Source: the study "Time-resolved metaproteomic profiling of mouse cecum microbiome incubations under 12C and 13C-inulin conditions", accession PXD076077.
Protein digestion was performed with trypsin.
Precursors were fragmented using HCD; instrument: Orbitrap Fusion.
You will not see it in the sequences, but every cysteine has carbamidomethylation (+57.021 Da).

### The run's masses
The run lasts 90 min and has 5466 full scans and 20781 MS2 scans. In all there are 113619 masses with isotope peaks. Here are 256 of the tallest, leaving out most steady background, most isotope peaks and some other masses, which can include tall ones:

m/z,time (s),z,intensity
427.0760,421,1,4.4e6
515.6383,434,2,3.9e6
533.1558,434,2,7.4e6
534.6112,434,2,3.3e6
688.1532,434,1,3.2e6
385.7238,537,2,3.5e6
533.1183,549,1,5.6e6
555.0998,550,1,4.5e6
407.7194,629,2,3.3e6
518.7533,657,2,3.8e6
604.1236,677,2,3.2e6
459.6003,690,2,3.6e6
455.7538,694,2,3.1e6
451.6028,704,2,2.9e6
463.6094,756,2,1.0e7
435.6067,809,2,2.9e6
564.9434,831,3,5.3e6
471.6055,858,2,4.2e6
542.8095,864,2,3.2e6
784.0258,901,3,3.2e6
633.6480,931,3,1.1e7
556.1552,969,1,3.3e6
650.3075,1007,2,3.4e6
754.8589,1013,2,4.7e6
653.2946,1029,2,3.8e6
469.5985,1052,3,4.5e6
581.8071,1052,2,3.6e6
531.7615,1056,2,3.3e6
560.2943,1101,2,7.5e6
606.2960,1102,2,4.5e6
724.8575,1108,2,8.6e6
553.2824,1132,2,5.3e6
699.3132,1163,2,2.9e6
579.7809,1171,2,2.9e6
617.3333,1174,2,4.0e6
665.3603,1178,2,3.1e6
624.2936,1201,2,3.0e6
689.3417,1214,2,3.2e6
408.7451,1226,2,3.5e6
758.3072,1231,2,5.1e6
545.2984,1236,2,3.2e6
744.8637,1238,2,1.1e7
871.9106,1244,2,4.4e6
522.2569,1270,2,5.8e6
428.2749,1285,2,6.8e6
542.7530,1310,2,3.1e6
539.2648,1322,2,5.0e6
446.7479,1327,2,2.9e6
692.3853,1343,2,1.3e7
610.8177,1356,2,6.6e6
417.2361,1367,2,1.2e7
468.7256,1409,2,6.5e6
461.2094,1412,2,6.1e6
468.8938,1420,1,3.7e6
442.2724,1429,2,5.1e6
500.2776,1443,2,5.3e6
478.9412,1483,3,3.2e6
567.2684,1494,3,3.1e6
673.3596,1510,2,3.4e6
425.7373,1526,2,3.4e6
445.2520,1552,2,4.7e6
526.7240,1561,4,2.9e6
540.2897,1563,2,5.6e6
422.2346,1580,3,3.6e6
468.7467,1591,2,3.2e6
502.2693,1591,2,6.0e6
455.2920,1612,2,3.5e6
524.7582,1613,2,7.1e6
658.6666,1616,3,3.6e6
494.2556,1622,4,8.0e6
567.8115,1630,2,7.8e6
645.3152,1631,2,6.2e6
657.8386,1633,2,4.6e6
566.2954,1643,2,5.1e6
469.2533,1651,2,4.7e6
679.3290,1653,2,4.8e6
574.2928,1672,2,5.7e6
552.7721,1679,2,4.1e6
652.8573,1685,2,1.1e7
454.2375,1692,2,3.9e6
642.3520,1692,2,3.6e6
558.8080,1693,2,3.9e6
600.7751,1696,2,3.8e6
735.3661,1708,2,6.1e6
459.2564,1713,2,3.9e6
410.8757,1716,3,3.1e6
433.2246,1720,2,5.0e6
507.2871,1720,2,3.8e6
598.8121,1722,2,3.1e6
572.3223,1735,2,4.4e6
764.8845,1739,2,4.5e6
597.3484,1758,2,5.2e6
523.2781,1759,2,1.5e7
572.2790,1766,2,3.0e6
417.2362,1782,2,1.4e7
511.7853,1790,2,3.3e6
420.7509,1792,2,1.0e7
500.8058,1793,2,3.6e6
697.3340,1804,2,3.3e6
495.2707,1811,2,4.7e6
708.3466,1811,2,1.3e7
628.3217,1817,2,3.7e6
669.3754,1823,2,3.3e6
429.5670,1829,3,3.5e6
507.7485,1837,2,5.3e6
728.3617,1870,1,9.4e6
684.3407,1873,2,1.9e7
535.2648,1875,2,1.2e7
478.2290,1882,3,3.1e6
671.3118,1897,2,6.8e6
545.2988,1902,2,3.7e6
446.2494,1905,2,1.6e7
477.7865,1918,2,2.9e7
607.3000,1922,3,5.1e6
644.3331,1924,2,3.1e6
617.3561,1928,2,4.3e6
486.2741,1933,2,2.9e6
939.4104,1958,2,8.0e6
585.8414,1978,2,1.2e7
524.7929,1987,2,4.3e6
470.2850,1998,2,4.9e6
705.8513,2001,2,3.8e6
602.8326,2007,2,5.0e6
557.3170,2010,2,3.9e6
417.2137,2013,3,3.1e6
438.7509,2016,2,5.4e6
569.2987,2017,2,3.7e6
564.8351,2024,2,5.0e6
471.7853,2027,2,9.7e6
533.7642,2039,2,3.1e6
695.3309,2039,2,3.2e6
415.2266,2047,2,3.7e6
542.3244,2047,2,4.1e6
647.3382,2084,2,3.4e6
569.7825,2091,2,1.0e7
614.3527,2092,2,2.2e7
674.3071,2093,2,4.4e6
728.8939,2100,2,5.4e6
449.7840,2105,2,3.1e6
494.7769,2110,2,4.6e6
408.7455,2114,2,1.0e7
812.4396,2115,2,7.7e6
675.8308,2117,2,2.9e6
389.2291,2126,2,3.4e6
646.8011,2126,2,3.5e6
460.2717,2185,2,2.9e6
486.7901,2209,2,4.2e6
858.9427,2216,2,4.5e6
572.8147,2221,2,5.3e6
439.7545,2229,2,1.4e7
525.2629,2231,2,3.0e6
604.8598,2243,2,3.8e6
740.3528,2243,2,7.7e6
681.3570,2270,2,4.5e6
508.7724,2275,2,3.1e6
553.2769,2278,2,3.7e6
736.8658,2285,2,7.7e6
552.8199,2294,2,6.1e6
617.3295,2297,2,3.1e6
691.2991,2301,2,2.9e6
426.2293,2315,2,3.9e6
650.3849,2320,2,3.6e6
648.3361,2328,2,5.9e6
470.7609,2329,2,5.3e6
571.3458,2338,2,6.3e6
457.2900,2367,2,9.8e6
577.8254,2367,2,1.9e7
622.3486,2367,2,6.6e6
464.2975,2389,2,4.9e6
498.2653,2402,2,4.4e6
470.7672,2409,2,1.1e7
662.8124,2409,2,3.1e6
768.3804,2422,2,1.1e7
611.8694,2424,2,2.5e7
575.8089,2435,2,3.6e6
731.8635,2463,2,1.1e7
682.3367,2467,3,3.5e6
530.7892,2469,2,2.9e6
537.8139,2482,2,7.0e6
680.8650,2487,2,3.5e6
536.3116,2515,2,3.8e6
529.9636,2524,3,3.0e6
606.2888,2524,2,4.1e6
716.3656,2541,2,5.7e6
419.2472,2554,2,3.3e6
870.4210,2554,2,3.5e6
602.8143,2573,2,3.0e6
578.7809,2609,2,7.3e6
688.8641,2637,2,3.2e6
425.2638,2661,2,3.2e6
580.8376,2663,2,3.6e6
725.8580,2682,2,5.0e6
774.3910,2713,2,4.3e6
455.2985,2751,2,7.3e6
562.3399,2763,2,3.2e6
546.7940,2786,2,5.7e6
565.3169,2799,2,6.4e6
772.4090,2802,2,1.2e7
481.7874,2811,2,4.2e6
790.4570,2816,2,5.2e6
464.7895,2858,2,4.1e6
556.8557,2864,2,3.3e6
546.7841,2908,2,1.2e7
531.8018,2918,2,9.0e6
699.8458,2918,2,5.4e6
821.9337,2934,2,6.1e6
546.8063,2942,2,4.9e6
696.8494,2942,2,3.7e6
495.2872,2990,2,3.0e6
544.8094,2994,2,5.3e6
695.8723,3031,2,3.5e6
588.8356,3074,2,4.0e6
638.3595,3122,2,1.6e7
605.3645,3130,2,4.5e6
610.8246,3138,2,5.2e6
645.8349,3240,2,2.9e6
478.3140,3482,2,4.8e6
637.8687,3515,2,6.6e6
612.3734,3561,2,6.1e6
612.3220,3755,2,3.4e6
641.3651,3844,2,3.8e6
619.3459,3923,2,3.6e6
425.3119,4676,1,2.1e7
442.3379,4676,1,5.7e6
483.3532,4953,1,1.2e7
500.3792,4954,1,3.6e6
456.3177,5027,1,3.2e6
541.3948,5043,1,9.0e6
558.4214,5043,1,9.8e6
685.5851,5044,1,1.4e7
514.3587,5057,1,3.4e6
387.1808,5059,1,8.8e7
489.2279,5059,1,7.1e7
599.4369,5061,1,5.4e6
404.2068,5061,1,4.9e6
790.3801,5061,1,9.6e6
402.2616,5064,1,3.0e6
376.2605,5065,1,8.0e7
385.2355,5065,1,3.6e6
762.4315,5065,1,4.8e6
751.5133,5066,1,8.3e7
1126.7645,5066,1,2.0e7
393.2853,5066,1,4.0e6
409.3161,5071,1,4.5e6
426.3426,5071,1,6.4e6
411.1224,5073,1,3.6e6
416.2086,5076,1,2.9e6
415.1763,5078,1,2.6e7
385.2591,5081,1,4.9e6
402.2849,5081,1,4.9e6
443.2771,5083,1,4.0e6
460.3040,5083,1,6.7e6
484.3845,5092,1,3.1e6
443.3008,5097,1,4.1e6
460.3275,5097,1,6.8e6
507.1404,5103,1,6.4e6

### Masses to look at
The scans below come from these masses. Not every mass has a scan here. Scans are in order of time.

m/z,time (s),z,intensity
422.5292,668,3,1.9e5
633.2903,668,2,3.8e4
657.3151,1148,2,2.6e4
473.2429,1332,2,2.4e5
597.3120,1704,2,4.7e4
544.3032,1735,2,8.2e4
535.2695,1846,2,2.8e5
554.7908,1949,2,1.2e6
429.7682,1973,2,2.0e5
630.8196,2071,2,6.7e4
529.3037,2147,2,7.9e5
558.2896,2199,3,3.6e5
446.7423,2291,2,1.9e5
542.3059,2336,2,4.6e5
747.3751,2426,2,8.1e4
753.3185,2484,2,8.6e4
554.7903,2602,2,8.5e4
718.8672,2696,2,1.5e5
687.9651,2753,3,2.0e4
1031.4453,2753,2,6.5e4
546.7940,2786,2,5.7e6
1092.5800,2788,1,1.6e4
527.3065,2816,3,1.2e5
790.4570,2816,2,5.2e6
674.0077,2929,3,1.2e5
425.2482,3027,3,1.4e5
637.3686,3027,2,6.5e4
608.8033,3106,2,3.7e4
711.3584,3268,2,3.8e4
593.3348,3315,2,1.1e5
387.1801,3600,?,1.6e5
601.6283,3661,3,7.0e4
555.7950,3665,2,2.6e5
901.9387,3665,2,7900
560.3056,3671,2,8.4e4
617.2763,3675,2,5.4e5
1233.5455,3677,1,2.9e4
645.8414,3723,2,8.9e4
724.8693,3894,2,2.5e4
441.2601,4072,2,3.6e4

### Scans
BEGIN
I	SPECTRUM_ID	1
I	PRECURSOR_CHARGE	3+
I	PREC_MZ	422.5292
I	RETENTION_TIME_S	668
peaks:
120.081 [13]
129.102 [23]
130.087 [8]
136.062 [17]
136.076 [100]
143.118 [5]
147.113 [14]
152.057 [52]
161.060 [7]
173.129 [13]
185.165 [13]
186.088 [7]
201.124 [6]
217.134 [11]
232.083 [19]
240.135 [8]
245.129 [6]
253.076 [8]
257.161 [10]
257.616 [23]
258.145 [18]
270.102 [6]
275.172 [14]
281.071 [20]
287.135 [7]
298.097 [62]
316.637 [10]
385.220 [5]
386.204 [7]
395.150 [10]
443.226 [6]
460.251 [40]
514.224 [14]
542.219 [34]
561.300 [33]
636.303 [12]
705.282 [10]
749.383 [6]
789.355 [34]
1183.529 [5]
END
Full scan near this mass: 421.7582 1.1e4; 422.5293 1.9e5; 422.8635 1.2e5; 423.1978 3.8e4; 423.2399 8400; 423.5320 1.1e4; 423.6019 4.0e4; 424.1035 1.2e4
Top candidate: CHPFYTGQQK
Confidence: 99%
Fragment assignments:
y1 147.113
y2 275.172
y4 460.251
y5 561.300
b2 298.097
b3 395.150
b4 542.219
b5 705.282
y1-H2O 129.102
y1-NH3 130.087
y2-H2O 257.161
y2-NH3 258.145
y3-H2O 385.220
y3-NH3 386.204
y4-NH3 443.226
a2 270.102
a4 514.224
GQ internal 186.088
PF-CO internal 217.134
PF internal 245.129
TGQ internal 287.135
imm F 120.081
imm Y 136.076

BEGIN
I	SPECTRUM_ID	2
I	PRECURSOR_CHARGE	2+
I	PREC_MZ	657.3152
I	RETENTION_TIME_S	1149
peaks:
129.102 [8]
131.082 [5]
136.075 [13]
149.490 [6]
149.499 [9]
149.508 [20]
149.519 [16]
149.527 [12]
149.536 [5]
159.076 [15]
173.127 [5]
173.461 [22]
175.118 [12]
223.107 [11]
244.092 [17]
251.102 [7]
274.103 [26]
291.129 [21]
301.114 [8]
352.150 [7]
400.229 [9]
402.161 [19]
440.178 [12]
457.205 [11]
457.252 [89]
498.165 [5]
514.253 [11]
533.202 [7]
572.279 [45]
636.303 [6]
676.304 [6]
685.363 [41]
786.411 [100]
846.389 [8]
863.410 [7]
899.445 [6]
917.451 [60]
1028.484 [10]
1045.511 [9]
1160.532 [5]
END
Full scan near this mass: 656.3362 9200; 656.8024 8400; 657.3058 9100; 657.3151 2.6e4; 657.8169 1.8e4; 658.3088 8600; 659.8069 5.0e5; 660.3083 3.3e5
Top candidate: SYTVQEGDSLSK
Confidence: 90%
Fragment assignments:
y8 863.410
b2 251.102
b3 352.150
y1-H2O 129.102
y8-NH3 846.389
y10-H2O 1045.511
a2 223.107
imm Y 136.075

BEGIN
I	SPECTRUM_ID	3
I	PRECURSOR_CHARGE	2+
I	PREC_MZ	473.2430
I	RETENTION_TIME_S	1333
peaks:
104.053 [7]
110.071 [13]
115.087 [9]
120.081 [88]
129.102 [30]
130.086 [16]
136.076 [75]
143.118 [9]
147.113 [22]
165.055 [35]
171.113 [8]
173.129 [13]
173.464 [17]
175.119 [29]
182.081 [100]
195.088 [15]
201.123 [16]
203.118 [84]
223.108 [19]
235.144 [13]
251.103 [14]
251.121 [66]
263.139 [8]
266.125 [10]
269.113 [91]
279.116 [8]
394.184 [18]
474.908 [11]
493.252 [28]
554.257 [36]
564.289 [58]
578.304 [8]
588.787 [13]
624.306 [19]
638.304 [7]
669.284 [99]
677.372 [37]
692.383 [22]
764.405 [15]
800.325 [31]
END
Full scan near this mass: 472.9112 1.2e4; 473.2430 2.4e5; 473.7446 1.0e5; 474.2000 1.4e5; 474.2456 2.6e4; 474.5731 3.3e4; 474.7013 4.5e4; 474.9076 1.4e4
Top candidate: GHAQVALSY
Confidence: 99%
Fragment assignments:
y1 182.081
y2 269.113
b2 195.088
b3 266.125
b4 394.184
b5 493.252
b6 564.289
b7 677.372
b8 764.405
y2-H2O 251.103
imm H 110.071
imm Y 136.076

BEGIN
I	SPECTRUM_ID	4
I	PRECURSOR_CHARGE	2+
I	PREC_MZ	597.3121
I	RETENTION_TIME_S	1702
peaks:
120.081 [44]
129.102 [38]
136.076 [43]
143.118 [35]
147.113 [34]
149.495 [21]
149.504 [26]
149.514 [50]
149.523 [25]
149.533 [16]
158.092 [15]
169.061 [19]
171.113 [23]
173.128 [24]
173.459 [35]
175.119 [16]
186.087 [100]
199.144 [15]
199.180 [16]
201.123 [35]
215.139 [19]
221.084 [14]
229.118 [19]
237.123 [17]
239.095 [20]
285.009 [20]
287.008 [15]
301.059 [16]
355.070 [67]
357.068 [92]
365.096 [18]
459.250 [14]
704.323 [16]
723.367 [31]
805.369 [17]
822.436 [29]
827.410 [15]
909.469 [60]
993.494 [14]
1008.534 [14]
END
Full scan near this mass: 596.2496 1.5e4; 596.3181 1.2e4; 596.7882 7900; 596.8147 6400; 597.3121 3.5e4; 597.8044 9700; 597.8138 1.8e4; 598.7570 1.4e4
Top candidate: ANVSVYNIEGK
Confidence: 99%
Fragment assignments:
y1 147.113
y6 723.367
y7 822.436
y8 909.469
y9 1008.534
b2 186.087
y1-H2O 129.102
b2-NH3 169.061
a2 158.092
imm Y 136.076

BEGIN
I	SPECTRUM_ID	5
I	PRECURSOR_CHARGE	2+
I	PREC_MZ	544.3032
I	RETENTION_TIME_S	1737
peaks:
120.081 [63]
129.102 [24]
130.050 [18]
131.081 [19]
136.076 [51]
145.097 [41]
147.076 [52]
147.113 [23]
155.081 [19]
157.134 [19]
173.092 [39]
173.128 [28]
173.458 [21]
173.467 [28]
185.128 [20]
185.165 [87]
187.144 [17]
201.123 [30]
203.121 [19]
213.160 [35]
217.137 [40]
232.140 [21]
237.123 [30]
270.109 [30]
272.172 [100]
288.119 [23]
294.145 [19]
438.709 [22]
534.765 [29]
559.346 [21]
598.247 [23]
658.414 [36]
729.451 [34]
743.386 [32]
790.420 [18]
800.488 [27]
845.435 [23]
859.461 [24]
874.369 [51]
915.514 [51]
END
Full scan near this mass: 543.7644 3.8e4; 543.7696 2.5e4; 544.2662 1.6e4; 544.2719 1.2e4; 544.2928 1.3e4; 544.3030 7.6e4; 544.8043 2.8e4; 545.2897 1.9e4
Top candidate: ATDAAVEAIVK
Confidence: 99%
Fragment assignments:
y1 147.113
y5 559.346
y6 658.414
y7 729.451
y8 800.488
y9 915.514
b2 173.092
b3 288.119
y1-H2O 129.102
b2-H2O 155.081
b3-H2O 270.109
a2 145.097

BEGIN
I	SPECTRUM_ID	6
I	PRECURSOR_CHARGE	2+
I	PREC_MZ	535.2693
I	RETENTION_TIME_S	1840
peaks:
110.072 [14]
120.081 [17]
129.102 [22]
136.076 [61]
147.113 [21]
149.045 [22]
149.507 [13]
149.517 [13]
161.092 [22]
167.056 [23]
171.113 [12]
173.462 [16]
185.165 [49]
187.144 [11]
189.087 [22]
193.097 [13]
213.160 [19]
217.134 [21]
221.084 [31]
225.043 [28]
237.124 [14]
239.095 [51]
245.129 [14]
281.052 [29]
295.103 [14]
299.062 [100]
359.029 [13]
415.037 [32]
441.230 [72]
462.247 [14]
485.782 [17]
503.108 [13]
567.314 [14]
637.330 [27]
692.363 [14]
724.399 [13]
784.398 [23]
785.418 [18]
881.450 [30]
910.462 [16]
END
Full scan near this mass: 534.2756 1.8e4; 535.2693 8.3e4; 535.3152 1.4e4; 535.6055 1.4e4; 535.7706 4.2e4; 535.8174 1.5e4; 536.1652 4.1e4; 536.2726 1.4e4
Top candidate: TSPFAFTGNK
Confidence: 90%
Fragment assignments:
y1 147.113
y6 637.330
y7 784.398
y8 881.450
y8 2+ 441.230
b2 189.087
y1-H2O 129.102
a2 161.092
imm F 120.081

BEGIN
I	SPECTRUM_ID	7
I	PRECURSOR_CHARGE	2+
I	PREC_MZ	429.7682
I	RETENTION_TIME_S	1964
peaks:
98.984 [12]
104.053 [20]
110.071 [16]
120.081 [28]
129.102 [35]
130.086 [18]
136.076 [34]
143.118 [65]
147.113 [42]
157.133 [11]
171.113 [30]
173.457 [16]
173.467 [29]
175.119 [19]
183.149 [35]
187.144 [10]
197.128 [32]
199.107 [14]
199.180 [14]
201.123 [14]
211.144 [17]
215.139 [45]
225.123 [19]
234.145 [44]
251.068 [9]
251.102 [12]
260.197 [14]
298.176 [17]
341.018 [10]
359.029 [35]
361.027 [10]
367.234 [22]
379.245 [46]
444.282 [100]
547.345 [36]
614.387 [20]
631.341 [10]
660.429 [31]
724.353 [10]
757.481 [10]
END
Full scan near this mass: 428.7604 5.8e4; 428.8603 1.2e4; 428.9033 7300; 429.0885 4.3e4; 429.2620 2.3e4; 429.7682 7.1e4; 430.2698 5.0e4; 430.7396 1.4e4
Top candidate: TPISSILK
Confidence: 60%
Other contenders: TPVTVTLK (confidence 35%)
More than one peptide fits the precursor and some of the fragments.
Fragment assignments, taking the likeliest candidate:
y1 147.113
y2 260.197
y5 547.345
y6 660.429
y7 757.481
y7 2+ 379.245
b2 199.107
y1-H2O 129.102
y1-NH3 130.086
a2 171.113
PIS internal 298.176

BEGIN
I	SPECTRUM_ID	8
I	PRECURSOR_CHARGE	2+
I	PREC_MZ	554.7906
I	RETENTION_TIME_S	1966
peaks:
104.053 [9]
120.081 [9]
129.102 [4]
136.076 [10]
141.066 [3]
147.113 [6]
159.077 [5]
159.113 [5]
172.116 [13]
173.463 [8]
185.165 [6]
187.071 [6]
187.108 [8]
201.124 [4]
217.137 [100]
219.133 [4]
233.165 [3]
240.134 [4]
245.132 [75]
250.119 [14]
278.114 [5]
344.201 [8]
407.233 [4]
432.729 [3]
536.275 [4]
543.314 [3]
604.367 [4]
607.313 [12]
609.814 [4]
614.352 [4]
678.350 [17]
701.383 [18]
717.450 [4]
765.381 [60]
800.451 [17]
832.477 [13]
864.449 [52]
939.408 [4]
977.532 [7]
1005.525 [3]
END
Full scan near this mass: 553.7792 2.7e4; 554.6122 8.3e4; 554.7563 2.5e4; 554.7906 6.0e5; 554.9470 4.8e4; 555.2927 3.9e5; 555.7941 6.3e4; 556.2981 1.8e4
Top candidate: MLVSAAEM[Oxidation]LK
Confidence: 99%
Fragment assignments:
y1 147.113
y3 407.233
y4 536.275
y5 607.313
y6 678.350
y7 765.381
y8 864.449
y8 2+ 432.729
y9 977.532
b2 245.132
b3 344.201
y1-H2O 129.102
y5-CH4SO 543.314
y6-CH4SO 614.352
y7-CH4SO 701.383
y8-CH4SO 800.451
a2 217.137
SA-H2O internal 141.066
SA internal 159.077
VS-CO internal 159.113
VS internal 187.108
imm M 104.053

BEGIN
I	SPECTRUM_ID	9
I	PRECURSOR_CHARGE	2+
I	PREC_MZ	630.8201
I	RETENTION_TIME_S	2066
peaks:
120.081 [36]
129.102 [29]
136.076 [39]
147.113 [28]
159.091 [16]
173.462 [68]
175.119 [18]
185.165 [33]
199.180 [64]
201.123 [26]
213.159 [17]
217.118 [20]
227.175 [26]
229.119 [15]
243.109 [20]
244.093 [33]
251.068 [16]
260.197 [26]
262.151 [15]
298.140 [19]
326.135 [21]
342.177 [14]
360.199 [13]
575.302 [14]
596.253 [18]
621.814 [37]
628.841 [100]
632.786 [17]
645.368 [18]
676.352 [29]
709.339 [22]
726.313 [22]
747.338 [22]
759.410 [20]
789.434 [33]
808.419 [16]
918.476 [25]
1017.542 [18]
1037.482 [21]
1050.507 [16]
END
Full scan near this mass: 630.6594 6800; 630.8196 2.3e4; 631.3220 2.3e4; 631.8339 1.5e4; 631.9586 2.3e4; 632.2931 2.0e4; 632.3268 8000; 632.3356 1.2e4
Top candidate: QDVELTAEDLK
Confidence: 99%
Fragment assignments:
y1 147.113
y2 260.197
y5 575.302
y6 676.352
y7 789.434
y8 918.476
y9 1017.542
b2 244.093
y1-H2O 129.102
b3-NH3 326.135
parent-H2O 2+ 621.814

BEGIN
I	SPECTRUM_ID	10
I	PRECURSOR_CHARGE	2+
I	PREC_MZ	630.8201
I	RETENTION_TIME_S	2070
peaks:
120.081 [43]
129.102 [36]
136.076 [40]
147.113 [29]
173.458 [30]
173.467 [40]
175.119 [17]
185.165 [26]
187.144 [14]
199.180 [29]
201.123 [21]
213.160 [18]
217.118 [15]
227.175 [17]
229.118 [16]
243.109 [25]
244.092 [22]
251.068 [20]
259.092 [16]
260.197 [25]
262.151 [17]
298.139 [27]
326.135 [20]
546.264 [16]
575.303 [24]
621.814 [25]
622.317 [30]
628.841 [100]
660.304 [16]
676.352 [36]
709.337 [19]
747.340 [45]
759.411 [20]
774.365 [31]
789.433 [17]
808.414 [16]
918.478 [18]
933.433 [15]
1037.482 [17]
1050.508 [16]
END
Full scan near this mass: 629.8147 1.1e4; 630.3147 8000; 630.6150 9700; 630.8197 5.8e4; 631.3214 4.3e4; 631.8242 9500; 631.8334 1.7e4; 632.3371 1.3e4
The same precursor as scan 9 and at about the same time. Shared peaks include scan 9's b2, y1, y2, y5, y6, y7 and y8.
Top candidate: QDVELTAEDLK
Confidence: 95%
Fragment assignments:
y1 147.113
y2 260.197
y5 575.303
y6 676.352
y7 789.433
y8 918.478
b2 244.092
y1-H2O 129.102
b3-NH3 326.135
parent-H2O 2+ 621.814
parent-H2O 2+ M+1 622.317

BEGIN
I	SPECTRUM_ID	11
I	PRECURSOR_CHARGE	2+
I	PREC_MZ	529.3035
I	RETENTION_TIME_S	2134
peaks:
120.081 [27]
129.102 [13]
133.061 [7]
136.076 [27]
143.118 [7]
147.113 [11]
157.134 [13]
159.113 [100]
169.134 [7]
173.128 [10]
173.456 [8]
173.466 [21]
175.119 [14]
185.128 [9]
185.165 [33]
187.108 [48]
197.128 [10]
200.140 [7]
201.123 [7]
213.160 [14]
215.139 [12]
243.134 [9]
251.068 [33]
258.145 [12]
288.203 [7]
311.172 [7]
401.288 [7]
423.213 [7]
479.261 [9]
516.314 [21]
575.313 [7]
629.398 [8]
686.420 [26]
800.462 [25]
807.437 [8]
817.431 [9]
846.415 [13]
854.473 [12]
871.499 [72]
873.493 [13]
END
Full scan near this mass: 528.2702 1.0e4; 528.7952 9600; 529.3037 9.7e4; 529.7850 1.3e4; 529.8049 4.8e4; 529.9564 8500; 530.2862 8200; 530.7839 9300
Top candidate: SVANGIDIIR
Confidence: 99%
Fragment assignments:
y1 175.119
y2 288.203
y3 401.288
y4 516.314
y5 629.398
y6 686.420
y7 800.462
y8 871.499
b2 187.108
b3 258.145
y8-NH3 854.473
a2 159.113

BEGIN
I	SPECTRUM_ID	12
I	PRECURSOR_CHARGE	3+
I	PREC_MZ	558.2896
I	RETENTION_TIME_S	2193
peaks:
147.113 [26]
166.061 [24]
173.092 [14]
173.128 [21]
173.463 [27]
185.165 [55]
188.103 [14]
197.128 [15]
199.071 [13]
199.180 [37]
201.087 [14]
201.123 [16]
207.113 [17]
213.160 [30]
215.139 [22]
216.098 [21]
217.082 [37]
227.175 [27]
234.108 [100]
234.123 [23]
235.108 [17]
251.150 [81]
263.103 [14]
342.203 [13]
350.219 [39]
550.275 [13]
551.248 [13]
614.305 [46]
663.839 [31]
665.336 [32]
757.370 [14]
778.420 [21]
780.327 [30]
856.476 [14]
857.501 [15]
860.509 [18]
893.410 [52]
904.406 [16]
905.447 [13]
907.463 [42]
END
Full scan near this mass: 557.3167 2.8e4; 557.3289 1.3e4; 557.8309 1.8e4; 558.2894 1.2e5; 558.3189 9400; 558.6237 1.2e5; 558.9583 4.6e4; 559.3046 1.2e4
Top candidate: IHVFDKETEQVITN
Confidence: 90%
Fragment assignments:
y2 234.108
b2 251.150
b3 350.219
b9 2+ 550.275
b10 2+ 614.305
b11 2+ 663.839
y2-H2O 216.098
y2-NH3 217.082

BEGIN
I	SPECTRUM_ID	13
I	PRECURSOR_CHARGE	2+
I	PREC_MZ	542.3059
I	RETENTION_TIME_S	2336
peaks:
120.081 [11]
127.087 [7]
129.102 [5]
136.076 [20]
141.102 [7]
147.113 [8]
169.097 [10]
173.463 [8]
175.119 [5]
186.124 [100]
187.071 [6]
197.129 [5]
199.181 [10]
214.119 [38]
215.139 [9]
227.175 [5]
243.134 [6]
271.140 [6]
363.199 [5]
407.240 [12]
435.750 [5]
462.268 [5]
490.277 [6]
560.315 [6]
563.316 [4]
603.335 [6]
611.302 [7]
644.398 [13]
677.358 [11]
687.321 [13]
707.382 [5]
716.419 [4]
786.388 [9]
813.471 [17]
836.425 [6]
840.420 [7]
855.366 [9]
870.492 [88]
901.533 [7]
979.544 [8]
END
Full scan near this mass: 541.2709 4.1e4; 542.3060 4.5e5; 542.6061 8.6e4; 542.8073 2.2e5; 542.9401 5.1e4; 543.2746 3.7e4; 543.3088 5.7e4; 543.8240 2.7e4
Top candidate: NVGPIEDVIK
Confidence: 85%
Fragment assignments:
y1 147.113
y5 603.335
y6 716.419
y7 813.471
y7 2+ 407.240
y8 870.492
y8 2+ 435.750
b2 214.119
b3 271.140
y1-H2O 129.102
a2 186.124
IE-CO internal 215.139
IE internal 243.134

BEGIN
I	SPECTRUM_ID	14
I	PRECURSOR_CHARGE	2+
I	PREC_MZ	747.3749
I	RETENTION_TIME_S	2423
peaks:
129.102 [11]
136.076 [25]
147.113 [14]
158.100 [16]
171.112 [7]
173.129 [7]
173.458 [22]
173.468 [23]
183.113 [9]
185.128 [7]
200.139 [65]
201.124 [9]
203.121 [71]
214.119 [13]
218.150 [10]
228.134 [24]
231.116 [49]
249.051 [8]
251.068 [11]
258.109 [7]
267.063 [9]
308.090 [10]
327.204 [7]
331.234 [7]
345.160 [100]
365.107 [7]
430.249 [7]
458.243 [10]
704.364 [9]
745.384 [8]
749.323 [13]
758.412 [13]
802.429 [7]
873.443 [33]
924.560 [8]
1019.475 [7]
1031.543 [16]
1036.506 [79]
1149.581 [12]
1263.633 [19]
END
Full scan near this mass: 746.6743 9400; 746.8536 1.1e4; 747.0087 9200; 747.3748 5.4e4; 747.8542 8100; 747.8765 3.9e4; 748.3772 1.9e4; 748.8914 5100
Top candidate: MVNIYDNANQLAK
Confidence: 99%
Fragment assignments:
y1 147.113
y2 218.150
y3 331.234
y7 758.412
y8 873.443
y9 1036.506
y10 1149.581
y11 1263.633
b2 231.116
b3 345.160
b4 458.243
y1-H2O 129.102
y2-H2O 200.139
y2-NH3 201.124
y9-NH3 1019.475
a2 203.121
a4 430.249
LA internal 185.128
VN internal 214.119
NI internal 228.134
VNI internal 327.204
imm Y 136.076

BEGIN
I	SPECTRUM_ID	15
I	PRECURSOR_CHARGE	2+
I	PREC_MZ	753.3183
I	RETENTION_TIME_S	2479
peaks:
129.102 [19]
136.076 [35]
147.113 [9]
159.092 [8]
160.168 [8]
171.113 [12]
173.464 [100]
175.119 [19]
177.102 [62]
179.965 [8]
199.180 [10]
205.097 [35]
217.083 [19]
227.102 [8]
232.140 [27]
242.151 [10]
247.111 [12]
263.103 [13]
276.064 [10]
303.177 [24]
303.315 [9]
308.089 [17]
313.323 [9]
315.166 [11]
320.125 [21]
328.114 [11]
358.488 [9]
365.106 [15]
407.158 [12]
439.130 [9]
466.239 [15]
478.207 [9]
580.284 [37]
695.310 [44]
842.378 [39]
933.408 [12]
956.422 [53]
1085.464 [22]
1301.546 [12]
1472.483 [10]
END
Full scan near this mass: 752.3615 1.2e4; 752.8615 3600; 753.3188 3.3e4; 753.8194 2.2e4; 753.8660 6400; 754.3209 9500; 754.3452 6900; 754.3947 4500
Top candidate: GFDTENFDNYAGR
Confidence: 99%
Fragment assignments:
y1 175.119
y2 232.140
y3 303.177
y4 466.239
y5 580.284
y6 695.310
y7 842.378
y8 956.422
y9 1085.464
y11 1301.546
b2 205.097
b3 320.125
a2 177.102
DT internal 217.083
FD internal 263.103
imm Y 136.076

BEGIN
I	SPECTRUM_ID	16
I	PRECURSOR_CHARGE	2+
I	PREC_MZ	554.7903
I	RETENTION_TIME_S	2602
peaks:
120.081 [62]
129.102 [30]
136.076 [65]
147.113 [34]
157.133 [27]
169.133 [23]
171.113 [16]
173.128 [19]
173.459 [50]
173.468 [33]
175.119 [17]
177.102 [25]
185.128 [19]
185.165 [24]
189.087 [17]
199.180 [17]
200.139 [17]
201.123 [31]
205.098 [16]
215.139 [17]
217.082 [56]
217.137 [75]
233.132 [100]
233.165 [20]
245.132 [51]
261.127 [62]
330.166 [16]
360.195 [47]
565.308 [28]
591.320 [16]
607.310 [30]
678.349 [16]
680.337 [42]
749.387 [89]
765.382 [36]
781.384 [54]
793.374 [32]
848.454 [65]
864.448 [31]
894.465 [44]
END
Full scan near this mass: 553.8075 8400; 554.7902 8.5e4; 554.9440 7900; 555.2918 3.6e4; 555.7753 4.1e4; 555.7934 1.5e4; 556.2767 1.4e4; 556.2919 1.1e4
The same precursor as scan 8, but 11 min later. Shared peaks include scan 8's b2, y1, y5, y6, y7 and y8.
Top candidate: MLVSAAEM[Oxidation]LK
Confidence: 90%
Other contenders: M[Oxidation]LVSAAEMLK (confidence 10%)
The fragments leave the site open.
Fragment assignments, taking the likeliest candidate:
y1 147.113
y5 607.310
y6 678.349
y7 765.382
y8 864.448
b2 245.132
y1-H2O 129.102
a2 217.137
Probably mixed in: TDLTDYLNR, charge 2, m/z 555.77; its peaks: y1 175.119, b2 217.082, b3 330.166, y4 565.308, y5 680.337, y6 781.384, y7 894.465

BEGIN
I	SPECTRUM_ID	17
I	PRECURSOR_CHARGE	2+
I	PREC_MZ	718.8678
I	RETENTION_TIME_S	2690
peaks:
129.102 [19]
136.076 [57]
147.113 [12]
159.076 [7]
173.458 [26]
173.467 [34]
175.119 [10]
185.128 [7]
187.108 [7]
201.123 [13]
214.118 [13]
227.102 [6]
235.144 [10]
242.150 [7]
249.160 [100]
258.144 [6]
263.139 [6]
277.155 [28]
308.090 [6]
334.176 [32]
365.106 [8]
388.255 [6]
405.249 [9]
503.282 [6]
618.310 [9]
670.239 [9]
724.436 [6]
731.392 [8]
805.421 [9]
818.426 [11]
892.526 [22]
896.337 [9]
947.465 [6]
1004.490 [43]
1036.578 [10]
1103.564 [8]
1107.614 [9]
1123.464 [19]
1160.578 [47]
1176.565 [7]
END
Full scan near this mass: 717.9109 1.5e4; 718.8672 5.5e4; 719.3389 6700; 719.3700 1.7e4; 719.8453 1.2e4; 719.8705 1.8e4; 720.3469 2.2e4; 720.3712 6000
Top candidate: YIGVGESIDDLQK
Confidence: 99%
Fragment assignments:
y1 147.113
y3 388.255
y4 503.282
y5 618.310
y6 731.392
y7 818.426
y8 947.465
y9 1004.490
y10 1103.564
y11 1160.578
b2 277.155
b3 334.176
y1-H2O 129.102
y2-NH3 258.144
a2 249.160
SI internal 201.123
GVG internal 214.118
LQ internal 242.150
imm Y 136.076

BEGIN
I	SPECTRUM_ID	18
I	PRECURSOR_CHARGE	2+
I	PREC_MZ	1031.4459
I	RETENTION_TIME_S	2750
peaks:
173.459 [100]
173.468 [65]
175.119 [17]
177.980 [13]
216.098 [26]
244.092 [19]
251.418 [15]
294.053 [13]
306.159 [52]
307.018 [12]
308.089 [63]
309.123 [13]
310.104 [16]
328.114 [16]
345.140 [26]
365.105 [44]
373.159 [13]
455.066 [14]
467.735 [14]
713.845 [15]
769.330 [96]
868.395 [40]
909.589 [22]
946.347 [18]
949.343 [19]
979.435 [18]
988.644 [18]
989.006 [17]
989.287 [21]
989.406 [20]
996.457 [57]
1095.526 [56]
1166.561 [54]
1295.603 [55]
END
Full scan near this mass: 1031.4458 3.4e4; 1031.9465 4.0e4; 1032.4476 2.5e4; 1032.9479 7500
Top candidate: TNESDGYEAVQVGYQDMR
Confidence: 99%
Fragment assignments:
y1 175.119
y2 306.159
y6 769.330
y7 868.395
y8 996.457
y9 1095.526
y10 1166.561
y11 1295.603
b2 216.098
b3 345.140
y8-NH3 979.435
b3-NH3 328.114
b9-H2O 949.343
NE internal 244.092

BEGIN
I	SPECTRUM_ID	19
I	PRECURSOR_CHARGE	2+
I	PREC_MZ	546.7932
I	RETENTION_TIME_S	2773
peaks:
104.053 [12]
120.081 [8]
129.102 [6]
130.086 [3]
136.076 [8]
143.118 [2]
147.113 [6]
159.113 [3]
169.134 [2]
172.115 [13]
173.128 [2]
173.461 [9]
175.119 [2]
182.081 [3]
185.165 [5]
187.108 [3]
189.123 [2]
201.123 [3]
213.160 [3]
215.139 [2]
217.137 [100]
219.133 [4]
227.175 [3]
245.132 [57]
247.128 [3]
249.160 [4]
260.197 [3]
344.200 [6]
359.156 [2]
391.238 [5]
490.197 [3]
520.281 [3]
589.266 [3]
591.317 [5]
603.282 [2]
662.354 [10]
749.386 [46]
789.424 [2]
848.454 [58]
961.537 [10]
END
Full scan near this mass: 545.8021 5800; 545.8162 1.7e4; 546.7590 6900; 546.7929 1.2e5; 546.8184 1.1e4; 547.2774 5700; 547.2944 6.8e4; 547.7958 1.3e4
Against scan 16, the neutral mass is about 15.99 Da lighter. The peaks in common include scan 16's b2 and y1. Shifted by that mass: scan 16's y5 to 591.317, y6 to 662.354, y7 to 749.386, y8 to 848.454.
Top candidate: MLVSAAEMLK
Confidence: 99%
Fragment assignments:
y1 147.113
y2 260.197
y3 391.238
y4 520.281
y5 591.317
y6 662.354
y7 749.386
y8 848.454
y9 961.537
b2 245.132
b3 344.200
y1-H2O 129.102
y1-NH3 130.086
a2 217.137
VS-CO internal 159.113
LV-CO internal 185.165
VS internal 187.108
LV internal 213.160
SAAE internal 359.156
imm M 104.053

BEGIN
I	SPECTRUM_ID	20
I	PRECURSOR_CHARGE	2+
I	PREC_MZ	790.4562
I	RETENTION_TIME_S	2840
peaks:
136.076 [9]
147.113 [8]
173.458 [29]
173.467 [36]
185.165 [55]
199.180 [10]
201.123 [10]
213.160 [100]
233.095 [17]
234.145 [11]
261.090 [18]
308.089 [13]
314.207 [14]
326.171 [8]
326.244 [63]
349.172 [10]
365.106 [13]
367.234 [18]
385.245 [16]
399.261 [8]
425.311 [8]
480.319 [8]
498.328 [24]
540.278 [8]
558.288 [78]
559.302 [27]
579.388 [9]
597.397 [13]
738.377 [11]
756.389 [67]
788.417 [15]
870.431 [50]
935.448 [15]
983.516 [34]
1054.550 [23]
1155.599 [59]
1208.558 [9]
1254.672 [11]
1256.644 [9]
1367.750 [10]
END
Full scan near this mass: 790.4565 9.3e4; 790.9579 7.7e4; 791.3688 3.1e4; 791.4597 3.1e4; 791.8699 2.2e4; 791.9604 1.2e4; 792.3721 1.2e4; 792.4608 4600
Top candidate: LVLVTAINPTPAGEGK
Confidence: 99%
Fragment assignments:
y1 147.113
y6 558.288
y8 756.389
y9 870.431
y10 983.516
y11 1054.550
y12 1155.599
y13 1254.672
y14 1367.750
b2 213.160
b3 326.244
b4 425.311
b6 597.397
y6-H2O 540.278
y8-H2O 738.377
b6-H2O 579.388
a2 185.165
VT internal 201.123
LVT internal 314.207
LVTA internal 385.245

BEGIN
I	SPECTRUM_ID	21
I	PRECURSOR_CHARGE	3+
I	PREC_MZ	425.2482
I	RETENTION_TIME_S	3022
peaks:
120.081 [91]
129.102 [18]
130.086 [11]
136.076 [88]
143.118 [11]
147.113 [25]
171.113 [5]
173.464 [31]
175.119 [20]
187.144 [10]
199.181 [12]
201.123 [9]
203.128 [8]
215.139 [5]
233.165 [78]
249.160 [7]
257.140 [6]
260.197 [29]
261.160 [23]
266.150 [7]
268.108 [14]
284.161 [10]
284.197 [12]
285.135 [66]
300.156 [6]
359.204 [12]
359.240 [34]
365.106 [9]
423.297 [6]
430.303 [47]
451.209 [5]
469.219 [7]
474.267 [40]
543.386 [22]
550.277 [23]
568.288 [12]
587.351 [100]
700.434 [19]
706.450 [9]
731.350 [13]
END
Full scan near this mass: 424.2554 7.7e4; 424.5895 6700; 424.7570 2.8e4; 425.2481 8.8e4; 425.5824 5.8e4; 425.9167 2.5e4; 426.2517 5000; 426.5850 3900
Top candidate: FHPSVYLGIIK
Confidence: 99%
Fragment assignments:
y1 147.113
y2 260.197
y3 2+ 187.144
y4 430.303
y5 543.386
y6 706.450
b2 285.135
b4 469.219
b5 568.288
b6 731.350
y1-H2O 129.102
y1-NH3 130.086
b4-H2O 451.209
b5-H2O 550.277
a2 257.140
LG-CO internal 143.118
LG internal 171.113
PSV-H2O internal 266.150
PSV internal 284.161
LGI internal 284.197
imm F 120.081
imm Y 136.076

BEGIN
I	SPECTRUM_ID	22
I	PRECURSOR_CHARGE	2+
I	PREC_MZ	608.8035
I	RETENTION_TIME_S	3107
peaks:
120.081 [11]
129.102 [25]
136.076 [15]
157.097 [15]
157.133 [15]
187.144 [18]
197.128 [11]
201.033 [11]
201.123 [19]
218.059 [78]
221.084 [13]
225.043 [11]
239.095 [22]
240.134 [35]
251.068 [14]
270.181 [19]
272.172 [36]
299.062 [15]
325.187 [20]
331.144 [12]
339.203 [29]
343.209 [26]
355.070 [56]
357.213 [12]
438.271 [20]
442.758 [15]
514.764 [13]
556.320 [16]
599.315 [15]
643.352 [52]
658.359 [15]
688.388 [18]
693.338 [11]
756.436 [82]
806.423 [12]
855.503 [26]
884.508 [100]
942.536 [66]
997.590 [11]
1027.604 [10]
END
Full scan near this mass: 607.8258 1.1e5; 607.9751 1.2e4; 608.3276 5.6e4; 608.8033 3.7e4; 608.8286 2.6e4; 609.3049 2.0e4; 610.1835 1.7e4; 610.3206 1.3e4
Top candidate: TSPFAFTGNKF
Confidence: 60%
Fragment assignments:
y9 2+ 514.764
imm F 120.081

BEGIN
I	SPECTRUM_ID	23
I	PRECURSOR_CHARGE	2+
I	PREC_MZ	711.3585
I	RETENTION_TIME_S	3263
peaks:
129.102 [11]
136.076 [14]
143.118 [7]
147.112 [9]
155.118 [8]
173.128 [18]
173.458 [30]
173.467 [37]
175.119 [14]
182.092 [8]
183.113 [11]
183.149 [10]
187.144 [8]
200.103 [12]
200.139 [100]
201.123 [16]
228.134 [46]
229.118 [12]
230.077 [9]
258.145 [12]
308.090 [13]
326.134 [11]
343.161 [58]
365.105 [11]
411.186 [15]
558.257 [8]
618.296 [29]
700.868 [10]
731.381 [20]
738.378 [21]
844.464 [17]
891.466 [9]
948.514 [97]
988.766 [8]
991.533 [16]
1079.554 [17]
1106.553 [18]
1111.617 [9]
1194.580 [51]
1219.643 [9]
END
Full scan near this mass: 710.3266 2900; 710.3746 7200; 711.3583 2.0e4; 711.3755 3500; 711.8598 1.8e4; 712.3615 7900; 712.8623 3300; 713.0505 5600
Top candidate: NIDMPISEAIYR
Confidence: 90%
Fragment assignments:
y1 175.119
y6 738.378
y8 948.514
y9 1079.554
y10 1194.580
b2 228.134
b3 343.161
b3-NH3 326.134
a2 200.139
IS-CO internal 173.128
IS-H2O internal 183.113
IS internal 201.123
ID internal 229.118
imm Y 136.076

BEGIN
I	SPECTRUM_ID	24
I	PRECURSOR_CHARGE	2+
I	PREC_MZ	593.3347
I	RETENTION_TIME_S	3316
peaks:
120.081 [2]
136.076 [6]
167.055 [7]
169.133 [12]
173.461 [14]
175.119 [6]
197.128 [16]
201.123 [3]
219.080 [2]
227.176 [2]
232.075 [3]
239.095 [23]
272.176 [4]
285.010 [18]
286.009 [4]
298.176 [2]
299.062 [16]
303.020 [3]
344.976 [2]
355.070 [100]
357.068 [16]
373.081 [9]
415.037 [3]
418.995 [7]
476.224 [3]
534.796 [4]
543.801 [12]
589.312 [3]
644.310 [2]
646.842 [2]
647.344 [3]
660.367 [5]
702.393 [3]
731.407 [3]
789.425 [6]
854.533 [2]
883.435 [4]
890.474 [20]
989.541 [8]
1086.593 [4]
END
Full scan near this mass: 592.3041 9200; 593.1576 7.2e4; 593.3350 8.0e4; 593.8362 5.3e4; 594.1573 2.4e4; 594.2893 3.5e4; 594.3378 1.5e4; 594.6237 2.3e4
Top candidate: VPVTSLIWDR
Confidence: 99%
Fragment assignments:
y1 175.119
y3 476.224
y4 589.312
y5 702.393
y6 789.425
y7 890.474
y8 989.541
y9 1086.593
y9 2+ 543.801
b2 197.128
y9-H2O 2+ 534.796
a2 169.133
PVT internal 298.176

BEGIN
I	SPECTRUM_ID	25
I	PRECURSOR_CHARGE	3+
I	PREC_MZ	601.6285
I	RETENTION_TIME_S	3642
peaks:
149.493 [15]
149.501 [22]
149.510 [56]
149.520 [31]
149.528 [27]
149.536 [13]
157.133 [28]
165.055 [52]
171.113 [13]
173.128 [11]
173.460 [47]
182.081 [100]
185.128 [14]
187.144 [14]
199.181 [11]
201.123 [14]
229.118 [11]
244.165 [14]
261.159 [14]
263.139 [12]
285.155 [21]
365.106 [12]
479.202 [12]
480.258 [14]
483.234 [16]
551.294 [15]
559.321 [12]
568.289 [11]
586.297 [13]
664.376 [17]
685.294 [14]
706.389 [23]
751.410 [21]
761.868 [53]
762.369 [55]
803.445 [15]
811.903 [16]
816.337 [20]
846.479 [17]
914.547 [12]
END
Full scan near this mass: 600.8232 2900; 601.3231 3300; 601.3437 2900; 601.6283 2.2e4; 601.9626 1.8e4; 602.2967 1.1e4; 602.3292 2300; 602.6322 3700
Top candidate: AIASHALSIFGDHSDVY
Confidence: 90%
Fragment assignments:
y1 182.081
b2 185.128
b5 480.258
b6 551.294
b7 664.376
b8 751.410
b15 2+ 761.868
y2-H2O 263.139
b9-H2O 846.479
a2 157.133
b15 2+ M+1 762.369

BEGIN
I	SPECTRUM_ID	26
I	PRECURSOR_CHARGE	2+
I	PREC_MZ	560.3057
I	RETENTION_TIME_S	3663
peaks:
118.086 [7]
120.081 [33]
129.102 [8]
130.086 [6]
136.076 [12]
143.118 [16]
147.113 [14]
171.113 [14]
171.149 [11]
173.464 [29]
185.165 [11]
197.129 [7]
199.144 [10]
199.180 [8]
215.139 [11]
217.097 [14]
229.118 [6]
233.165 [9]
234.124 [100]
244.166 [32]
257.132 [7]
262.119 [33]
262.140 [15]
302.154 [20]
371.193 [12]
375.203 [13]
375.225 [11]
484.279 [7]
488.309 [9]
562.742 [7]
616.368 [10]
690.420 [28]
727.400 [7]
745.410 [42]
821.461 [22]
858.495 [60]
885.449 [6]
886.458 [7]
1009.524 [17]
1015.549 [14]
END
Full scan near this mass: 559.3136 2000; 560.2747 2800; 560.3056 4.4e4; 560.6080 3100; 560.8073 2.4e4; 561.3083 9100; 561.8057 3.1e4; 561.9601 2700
Top candidate: NFIEQIIDK
Confidence: 99%
Fragment assignments:
y1 147.113
y2 262.140
y3 375.225
y4 488.309
y5 616.368
y6 745.410
y7 858.495
b2 262.119
b3 375.203
y1-H2O 129.102
y1-NH3 130.086
y6-H2O 727.400
a2 234.124
ID internal 229.118
IEQ internal 371.193
IEQI internal 484.279
imm F 120.081

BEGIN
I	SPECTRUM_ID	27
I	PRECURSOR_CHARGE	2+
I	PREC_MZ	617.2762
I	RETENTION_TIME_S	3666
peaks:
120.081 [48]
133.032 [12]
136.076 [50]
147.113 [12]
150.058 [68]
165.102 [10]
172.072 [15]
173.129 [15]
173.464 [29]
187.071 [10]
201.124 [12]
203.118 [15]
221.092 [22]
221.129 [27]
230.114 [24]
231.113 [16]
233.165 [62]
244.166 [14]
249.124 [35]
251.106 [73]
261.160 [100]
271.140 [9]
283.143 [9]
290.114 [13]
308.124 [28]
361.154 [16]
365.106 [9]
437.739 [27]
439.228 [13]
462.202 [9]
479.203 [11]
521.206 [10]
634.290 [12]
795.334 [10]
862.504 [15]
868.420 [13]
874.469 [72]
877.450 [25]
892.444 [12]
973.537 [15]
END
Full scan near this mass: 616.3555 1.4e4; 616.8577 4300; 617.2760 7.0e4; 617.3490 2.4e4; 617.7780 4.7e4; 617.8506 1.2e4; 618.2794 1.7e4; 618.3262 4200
Top candidate: YGSLFDATQTM
Confidence: 75%
Fragment assignments:
y1 150.058
y2 251.106
b2 221.092
b3 308.124
y3-H2O 361.154
y4-H2O 462.202
y7-H2O 795.334
b3-H2O 290.114
imm F 120.081
imm Y 136.076

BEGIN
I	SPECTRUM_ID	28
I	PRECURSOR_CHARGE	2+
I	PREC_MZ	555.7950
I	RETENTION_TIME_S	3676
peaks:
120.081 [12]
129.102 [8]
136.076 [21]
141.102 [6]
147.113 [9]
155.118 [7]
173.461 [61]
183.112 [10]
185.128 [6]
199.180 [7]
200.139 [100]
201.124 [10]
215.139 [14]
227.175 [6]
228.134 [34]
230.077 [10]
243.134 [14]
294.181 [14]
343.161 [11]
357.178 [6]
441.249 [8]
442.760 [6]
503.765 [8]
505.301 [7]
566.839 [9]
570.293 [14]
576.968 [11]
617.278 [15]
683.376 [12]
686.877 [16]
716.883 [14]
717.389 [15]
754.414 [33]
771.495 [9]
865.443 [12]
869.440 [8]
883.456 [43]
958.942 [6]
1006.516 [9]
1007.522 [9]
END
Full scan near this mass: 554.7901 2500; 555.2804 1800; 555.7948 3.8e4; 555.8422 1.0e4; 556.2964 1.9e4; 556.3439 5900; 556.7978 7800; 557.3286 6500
Top candidate: NLEAIEFFK
Confidence: 99%
Fragment assignments:
y1 147.113
y2 294.181
y3 441.249
y4 570.293
y5 683.376
y6 754.414
y7 883.456
b2 228.134
b3 357.178
y1-H2O 129.102
y7-H2O 865.443
a2 200.139
AI internal 185.128
LE-CO internal 215.139
LE internal 243.134
imm F 120.081

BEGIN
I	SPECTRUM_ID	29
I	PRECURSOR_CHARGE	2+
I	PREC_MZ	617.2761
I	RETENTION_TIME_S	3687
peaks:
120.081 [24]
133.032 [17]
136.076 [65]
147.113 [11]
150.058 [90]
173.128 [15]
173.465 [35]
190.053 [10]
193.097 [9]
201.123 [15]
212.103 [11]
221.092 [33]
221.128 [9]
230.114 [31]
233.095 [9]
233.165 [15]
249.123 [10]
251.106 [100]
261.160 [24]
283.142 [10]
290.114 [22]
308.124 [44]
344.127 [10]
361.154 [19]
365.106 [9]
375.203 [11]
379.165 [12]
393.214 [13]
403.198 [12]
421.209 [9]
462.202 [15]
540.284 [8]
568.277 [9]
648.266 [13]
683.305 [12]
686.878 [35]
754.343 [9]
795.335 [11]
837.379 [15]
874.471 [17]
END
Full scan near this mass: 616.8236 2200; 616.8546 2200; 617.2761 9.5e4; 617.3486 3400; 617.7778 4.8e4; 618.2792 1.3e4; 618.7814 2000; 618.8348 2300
Top candidate: YGSLFDATQTM
Confidence: 99%
Fragment assignments:
y1 150.058
y2 251.106
y3 379.165
b2 221.092
b3 308.124
b4 421.209
b5 568.277
b6 683.305
b7 754.343
y2-H2O 233.095
y3-H2O 361.154
y4-H2O 462.202
y6-H2O 648.266
y7-H2O 795.335
b3-H2O 290.114
b4-H2O 403.198
b8-H2O 837.379
a2 193.097
a4 393.214
a5 540.284
SL-CO internal 173.128
SL internal 201.123
TQ-H2O internal 212.103
TQ internal 230.114
LF-CO internal 233.165
LF internal 261.160
imm F 120.081
imm Y 136.076

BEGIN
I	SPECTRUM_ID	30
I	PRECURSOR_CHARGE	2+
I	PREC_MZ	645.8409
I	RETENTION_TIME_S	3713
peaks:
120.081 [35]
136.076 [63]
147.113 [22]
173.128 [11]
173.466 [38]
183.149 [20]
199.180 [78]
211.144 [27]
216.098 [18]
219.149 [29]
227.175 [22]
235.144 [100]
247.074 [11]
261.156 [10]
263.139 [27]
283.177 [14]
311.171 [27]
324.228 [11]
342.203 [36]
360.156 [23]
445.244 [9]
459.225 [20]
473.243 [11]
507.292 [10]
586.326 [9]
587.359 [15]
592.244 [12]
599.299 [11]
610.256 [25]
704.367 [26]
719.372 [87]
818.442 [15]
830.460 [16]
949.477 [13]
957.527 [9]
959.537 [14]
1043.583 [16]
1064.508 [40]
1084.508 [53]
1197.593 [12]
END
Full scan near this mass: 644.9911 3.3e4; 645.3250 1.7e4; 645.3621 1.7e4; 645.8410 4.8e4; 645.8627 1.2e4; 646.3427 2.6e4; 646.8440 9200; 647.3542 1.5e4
Top candidate: ILDMVPDFVNK
Confidence: 99%
Fragment assignments:
y1 147.113
y2 261.156
y4 507.292
y6 719.372
y7 818.442
y8 949.477
y9 1064.508
b2 227.175
b3 342.203
b4 473.243
a2 199.180
LDM internal 360.156
LDMV internal 459.225
imm F 120.081

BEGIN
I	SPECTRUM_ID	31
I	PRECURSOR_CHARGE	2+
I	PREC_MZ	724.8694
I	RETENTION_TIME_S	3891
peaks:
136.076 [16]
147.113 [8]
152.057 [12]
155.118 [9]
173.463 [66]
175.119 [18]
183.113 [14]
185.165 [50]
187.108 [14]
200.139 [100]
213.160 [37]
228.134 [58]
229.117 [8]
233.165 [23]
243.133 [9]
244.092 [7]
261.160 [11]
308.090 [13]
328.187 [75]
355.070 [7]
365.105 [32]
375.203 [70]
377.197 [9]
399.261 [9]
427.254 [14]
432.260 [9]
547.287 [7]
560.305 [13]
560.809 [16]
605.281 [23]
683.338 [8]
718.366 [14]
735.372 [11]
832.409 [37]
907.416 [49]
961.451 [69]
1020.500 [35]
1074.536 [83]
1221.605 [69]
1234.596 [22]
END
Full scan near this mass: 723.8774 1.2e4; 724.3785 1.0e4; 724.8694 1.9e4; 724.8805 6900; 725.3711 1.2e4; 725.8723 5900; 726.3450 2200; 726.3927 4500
Top candidate: NLFLENLNNAMR
Confidence: 99%
Fragment assignments:
y1 175.119
y3 377.197
y5 605.281
y6 718.366
y7 832.409
y8 961.451
y9 1074.536
y10 1221.605
b2 228.134
b3 375.203
a2 200.139
LF-CO internal 233.165
LE internal 243.133
EN internal 244.092
LF internal 261.160

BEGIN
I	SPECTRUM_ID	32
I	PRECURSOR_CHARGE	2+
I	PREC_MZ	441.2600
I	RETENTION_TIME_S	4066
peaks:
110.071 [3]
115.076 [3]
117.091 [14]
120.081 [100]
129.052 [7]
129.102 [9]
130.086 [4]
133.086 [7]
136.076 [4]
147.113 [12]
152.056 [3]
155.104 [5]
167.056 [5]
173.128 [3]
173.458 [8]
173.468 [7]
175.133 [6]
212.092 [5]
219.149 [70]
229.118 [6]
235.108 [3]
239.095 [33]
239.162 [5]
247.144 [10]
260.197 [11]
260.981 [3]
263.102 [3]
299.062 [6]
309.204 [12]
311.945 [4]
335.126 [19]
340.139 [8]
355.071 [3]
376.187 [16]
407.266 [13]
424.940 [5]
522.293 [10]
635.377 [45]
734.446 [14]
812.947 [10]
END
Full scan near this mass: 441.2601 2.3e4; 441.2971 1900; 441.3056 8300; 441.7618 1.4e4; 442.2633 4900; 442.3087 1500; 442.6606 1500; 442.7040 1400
Top candidate: FVLDFLK
Confidence: 50%
Other contenders: FVIDFIK (confidence 50%)
Mass alone cannot separate the I and L versions.
Fragment assignments, taking the likeliest candidate:
y1 147.113
y2 260.197
y3 407.266
y4 522.293
y5 635.377
y6 734.446
b2 247.144
y1-H2O 129.102
y1-NH3 130.086
a2 219.149
LD internal 229.118
DF-CO internal 235.108
DF internal 263.102
LDF internal 376.187
imm F 120.081

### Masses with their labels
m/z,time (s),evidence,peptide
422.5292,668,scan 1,CHPFYTGQQK
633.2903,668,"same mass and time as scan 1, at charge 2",CHPFYTGQQK
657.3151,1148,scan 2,SYTVQEGDSLSK
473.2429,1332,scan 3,GHAQVALSY
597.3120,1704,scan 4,ANVSVYNIEGK
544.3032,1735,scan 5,ATDAAVEAIVK
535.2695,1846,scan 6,TSPFAFTGNK
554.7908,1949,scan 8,MLVSAAEM[Oxidation]LK
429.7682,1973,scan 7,TPISSILK (uncertain)
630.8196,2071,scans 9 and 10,QDVELTAEDLK
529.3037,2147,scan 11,SVANGIDIIR
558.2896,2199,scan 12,IHVFDKETEQVITN
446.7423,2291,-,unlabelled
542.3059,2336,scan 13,NVGPIEDVIK
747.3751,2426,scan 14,MVNIYDNANQLAK
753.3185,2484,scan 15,GFDTENFDNYAGR
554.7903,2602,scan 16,MLVSAAEM[Oxidation]LK (site uncertain)
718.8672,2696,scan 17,YIGVGESIDDLQK
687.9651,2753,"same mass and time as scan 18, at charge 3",TNESDGYEAVQVGYQDMR
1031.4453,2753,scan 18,TNESDGYEAVQVGYQDMR
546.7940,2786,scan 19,MLVSAAEMLK
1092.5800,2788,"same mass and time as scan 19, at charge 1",MLVSAAEMLK
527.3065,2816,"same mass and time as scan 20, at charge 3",LVLVTAINPTPAGEGK
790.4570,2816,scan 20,LVLVTAINPTPAGEGK
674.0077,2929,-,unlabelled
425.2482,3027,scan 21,FHPSVYLGIIK
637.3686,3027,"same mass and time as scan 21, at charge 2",FHPSVYLGIIK
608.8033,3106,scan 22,TSPFAFTGNKF (uncertain)
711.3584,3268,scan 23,NIDMPISEAIYR
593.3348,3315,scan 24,VPVTSLIWDR
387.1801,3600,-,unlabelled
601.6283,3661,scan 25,AIASHALSIFGDHSDVY
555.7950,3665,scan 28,NLEAIEFFK
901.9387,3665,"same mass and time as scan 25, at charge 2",AIASHALSIFGDHSDVY
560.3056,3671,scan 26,NFIEQIIDK
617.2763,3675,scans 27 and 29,YGSLFDATQTM
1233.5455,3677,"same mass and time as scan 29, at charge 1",YGSLFDATQTM
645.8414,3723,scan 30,ILDMVPDFVNK
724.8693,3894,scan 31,NLFLENLNNAMR
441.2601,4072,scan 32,FVLDFLK (I or L uncertain)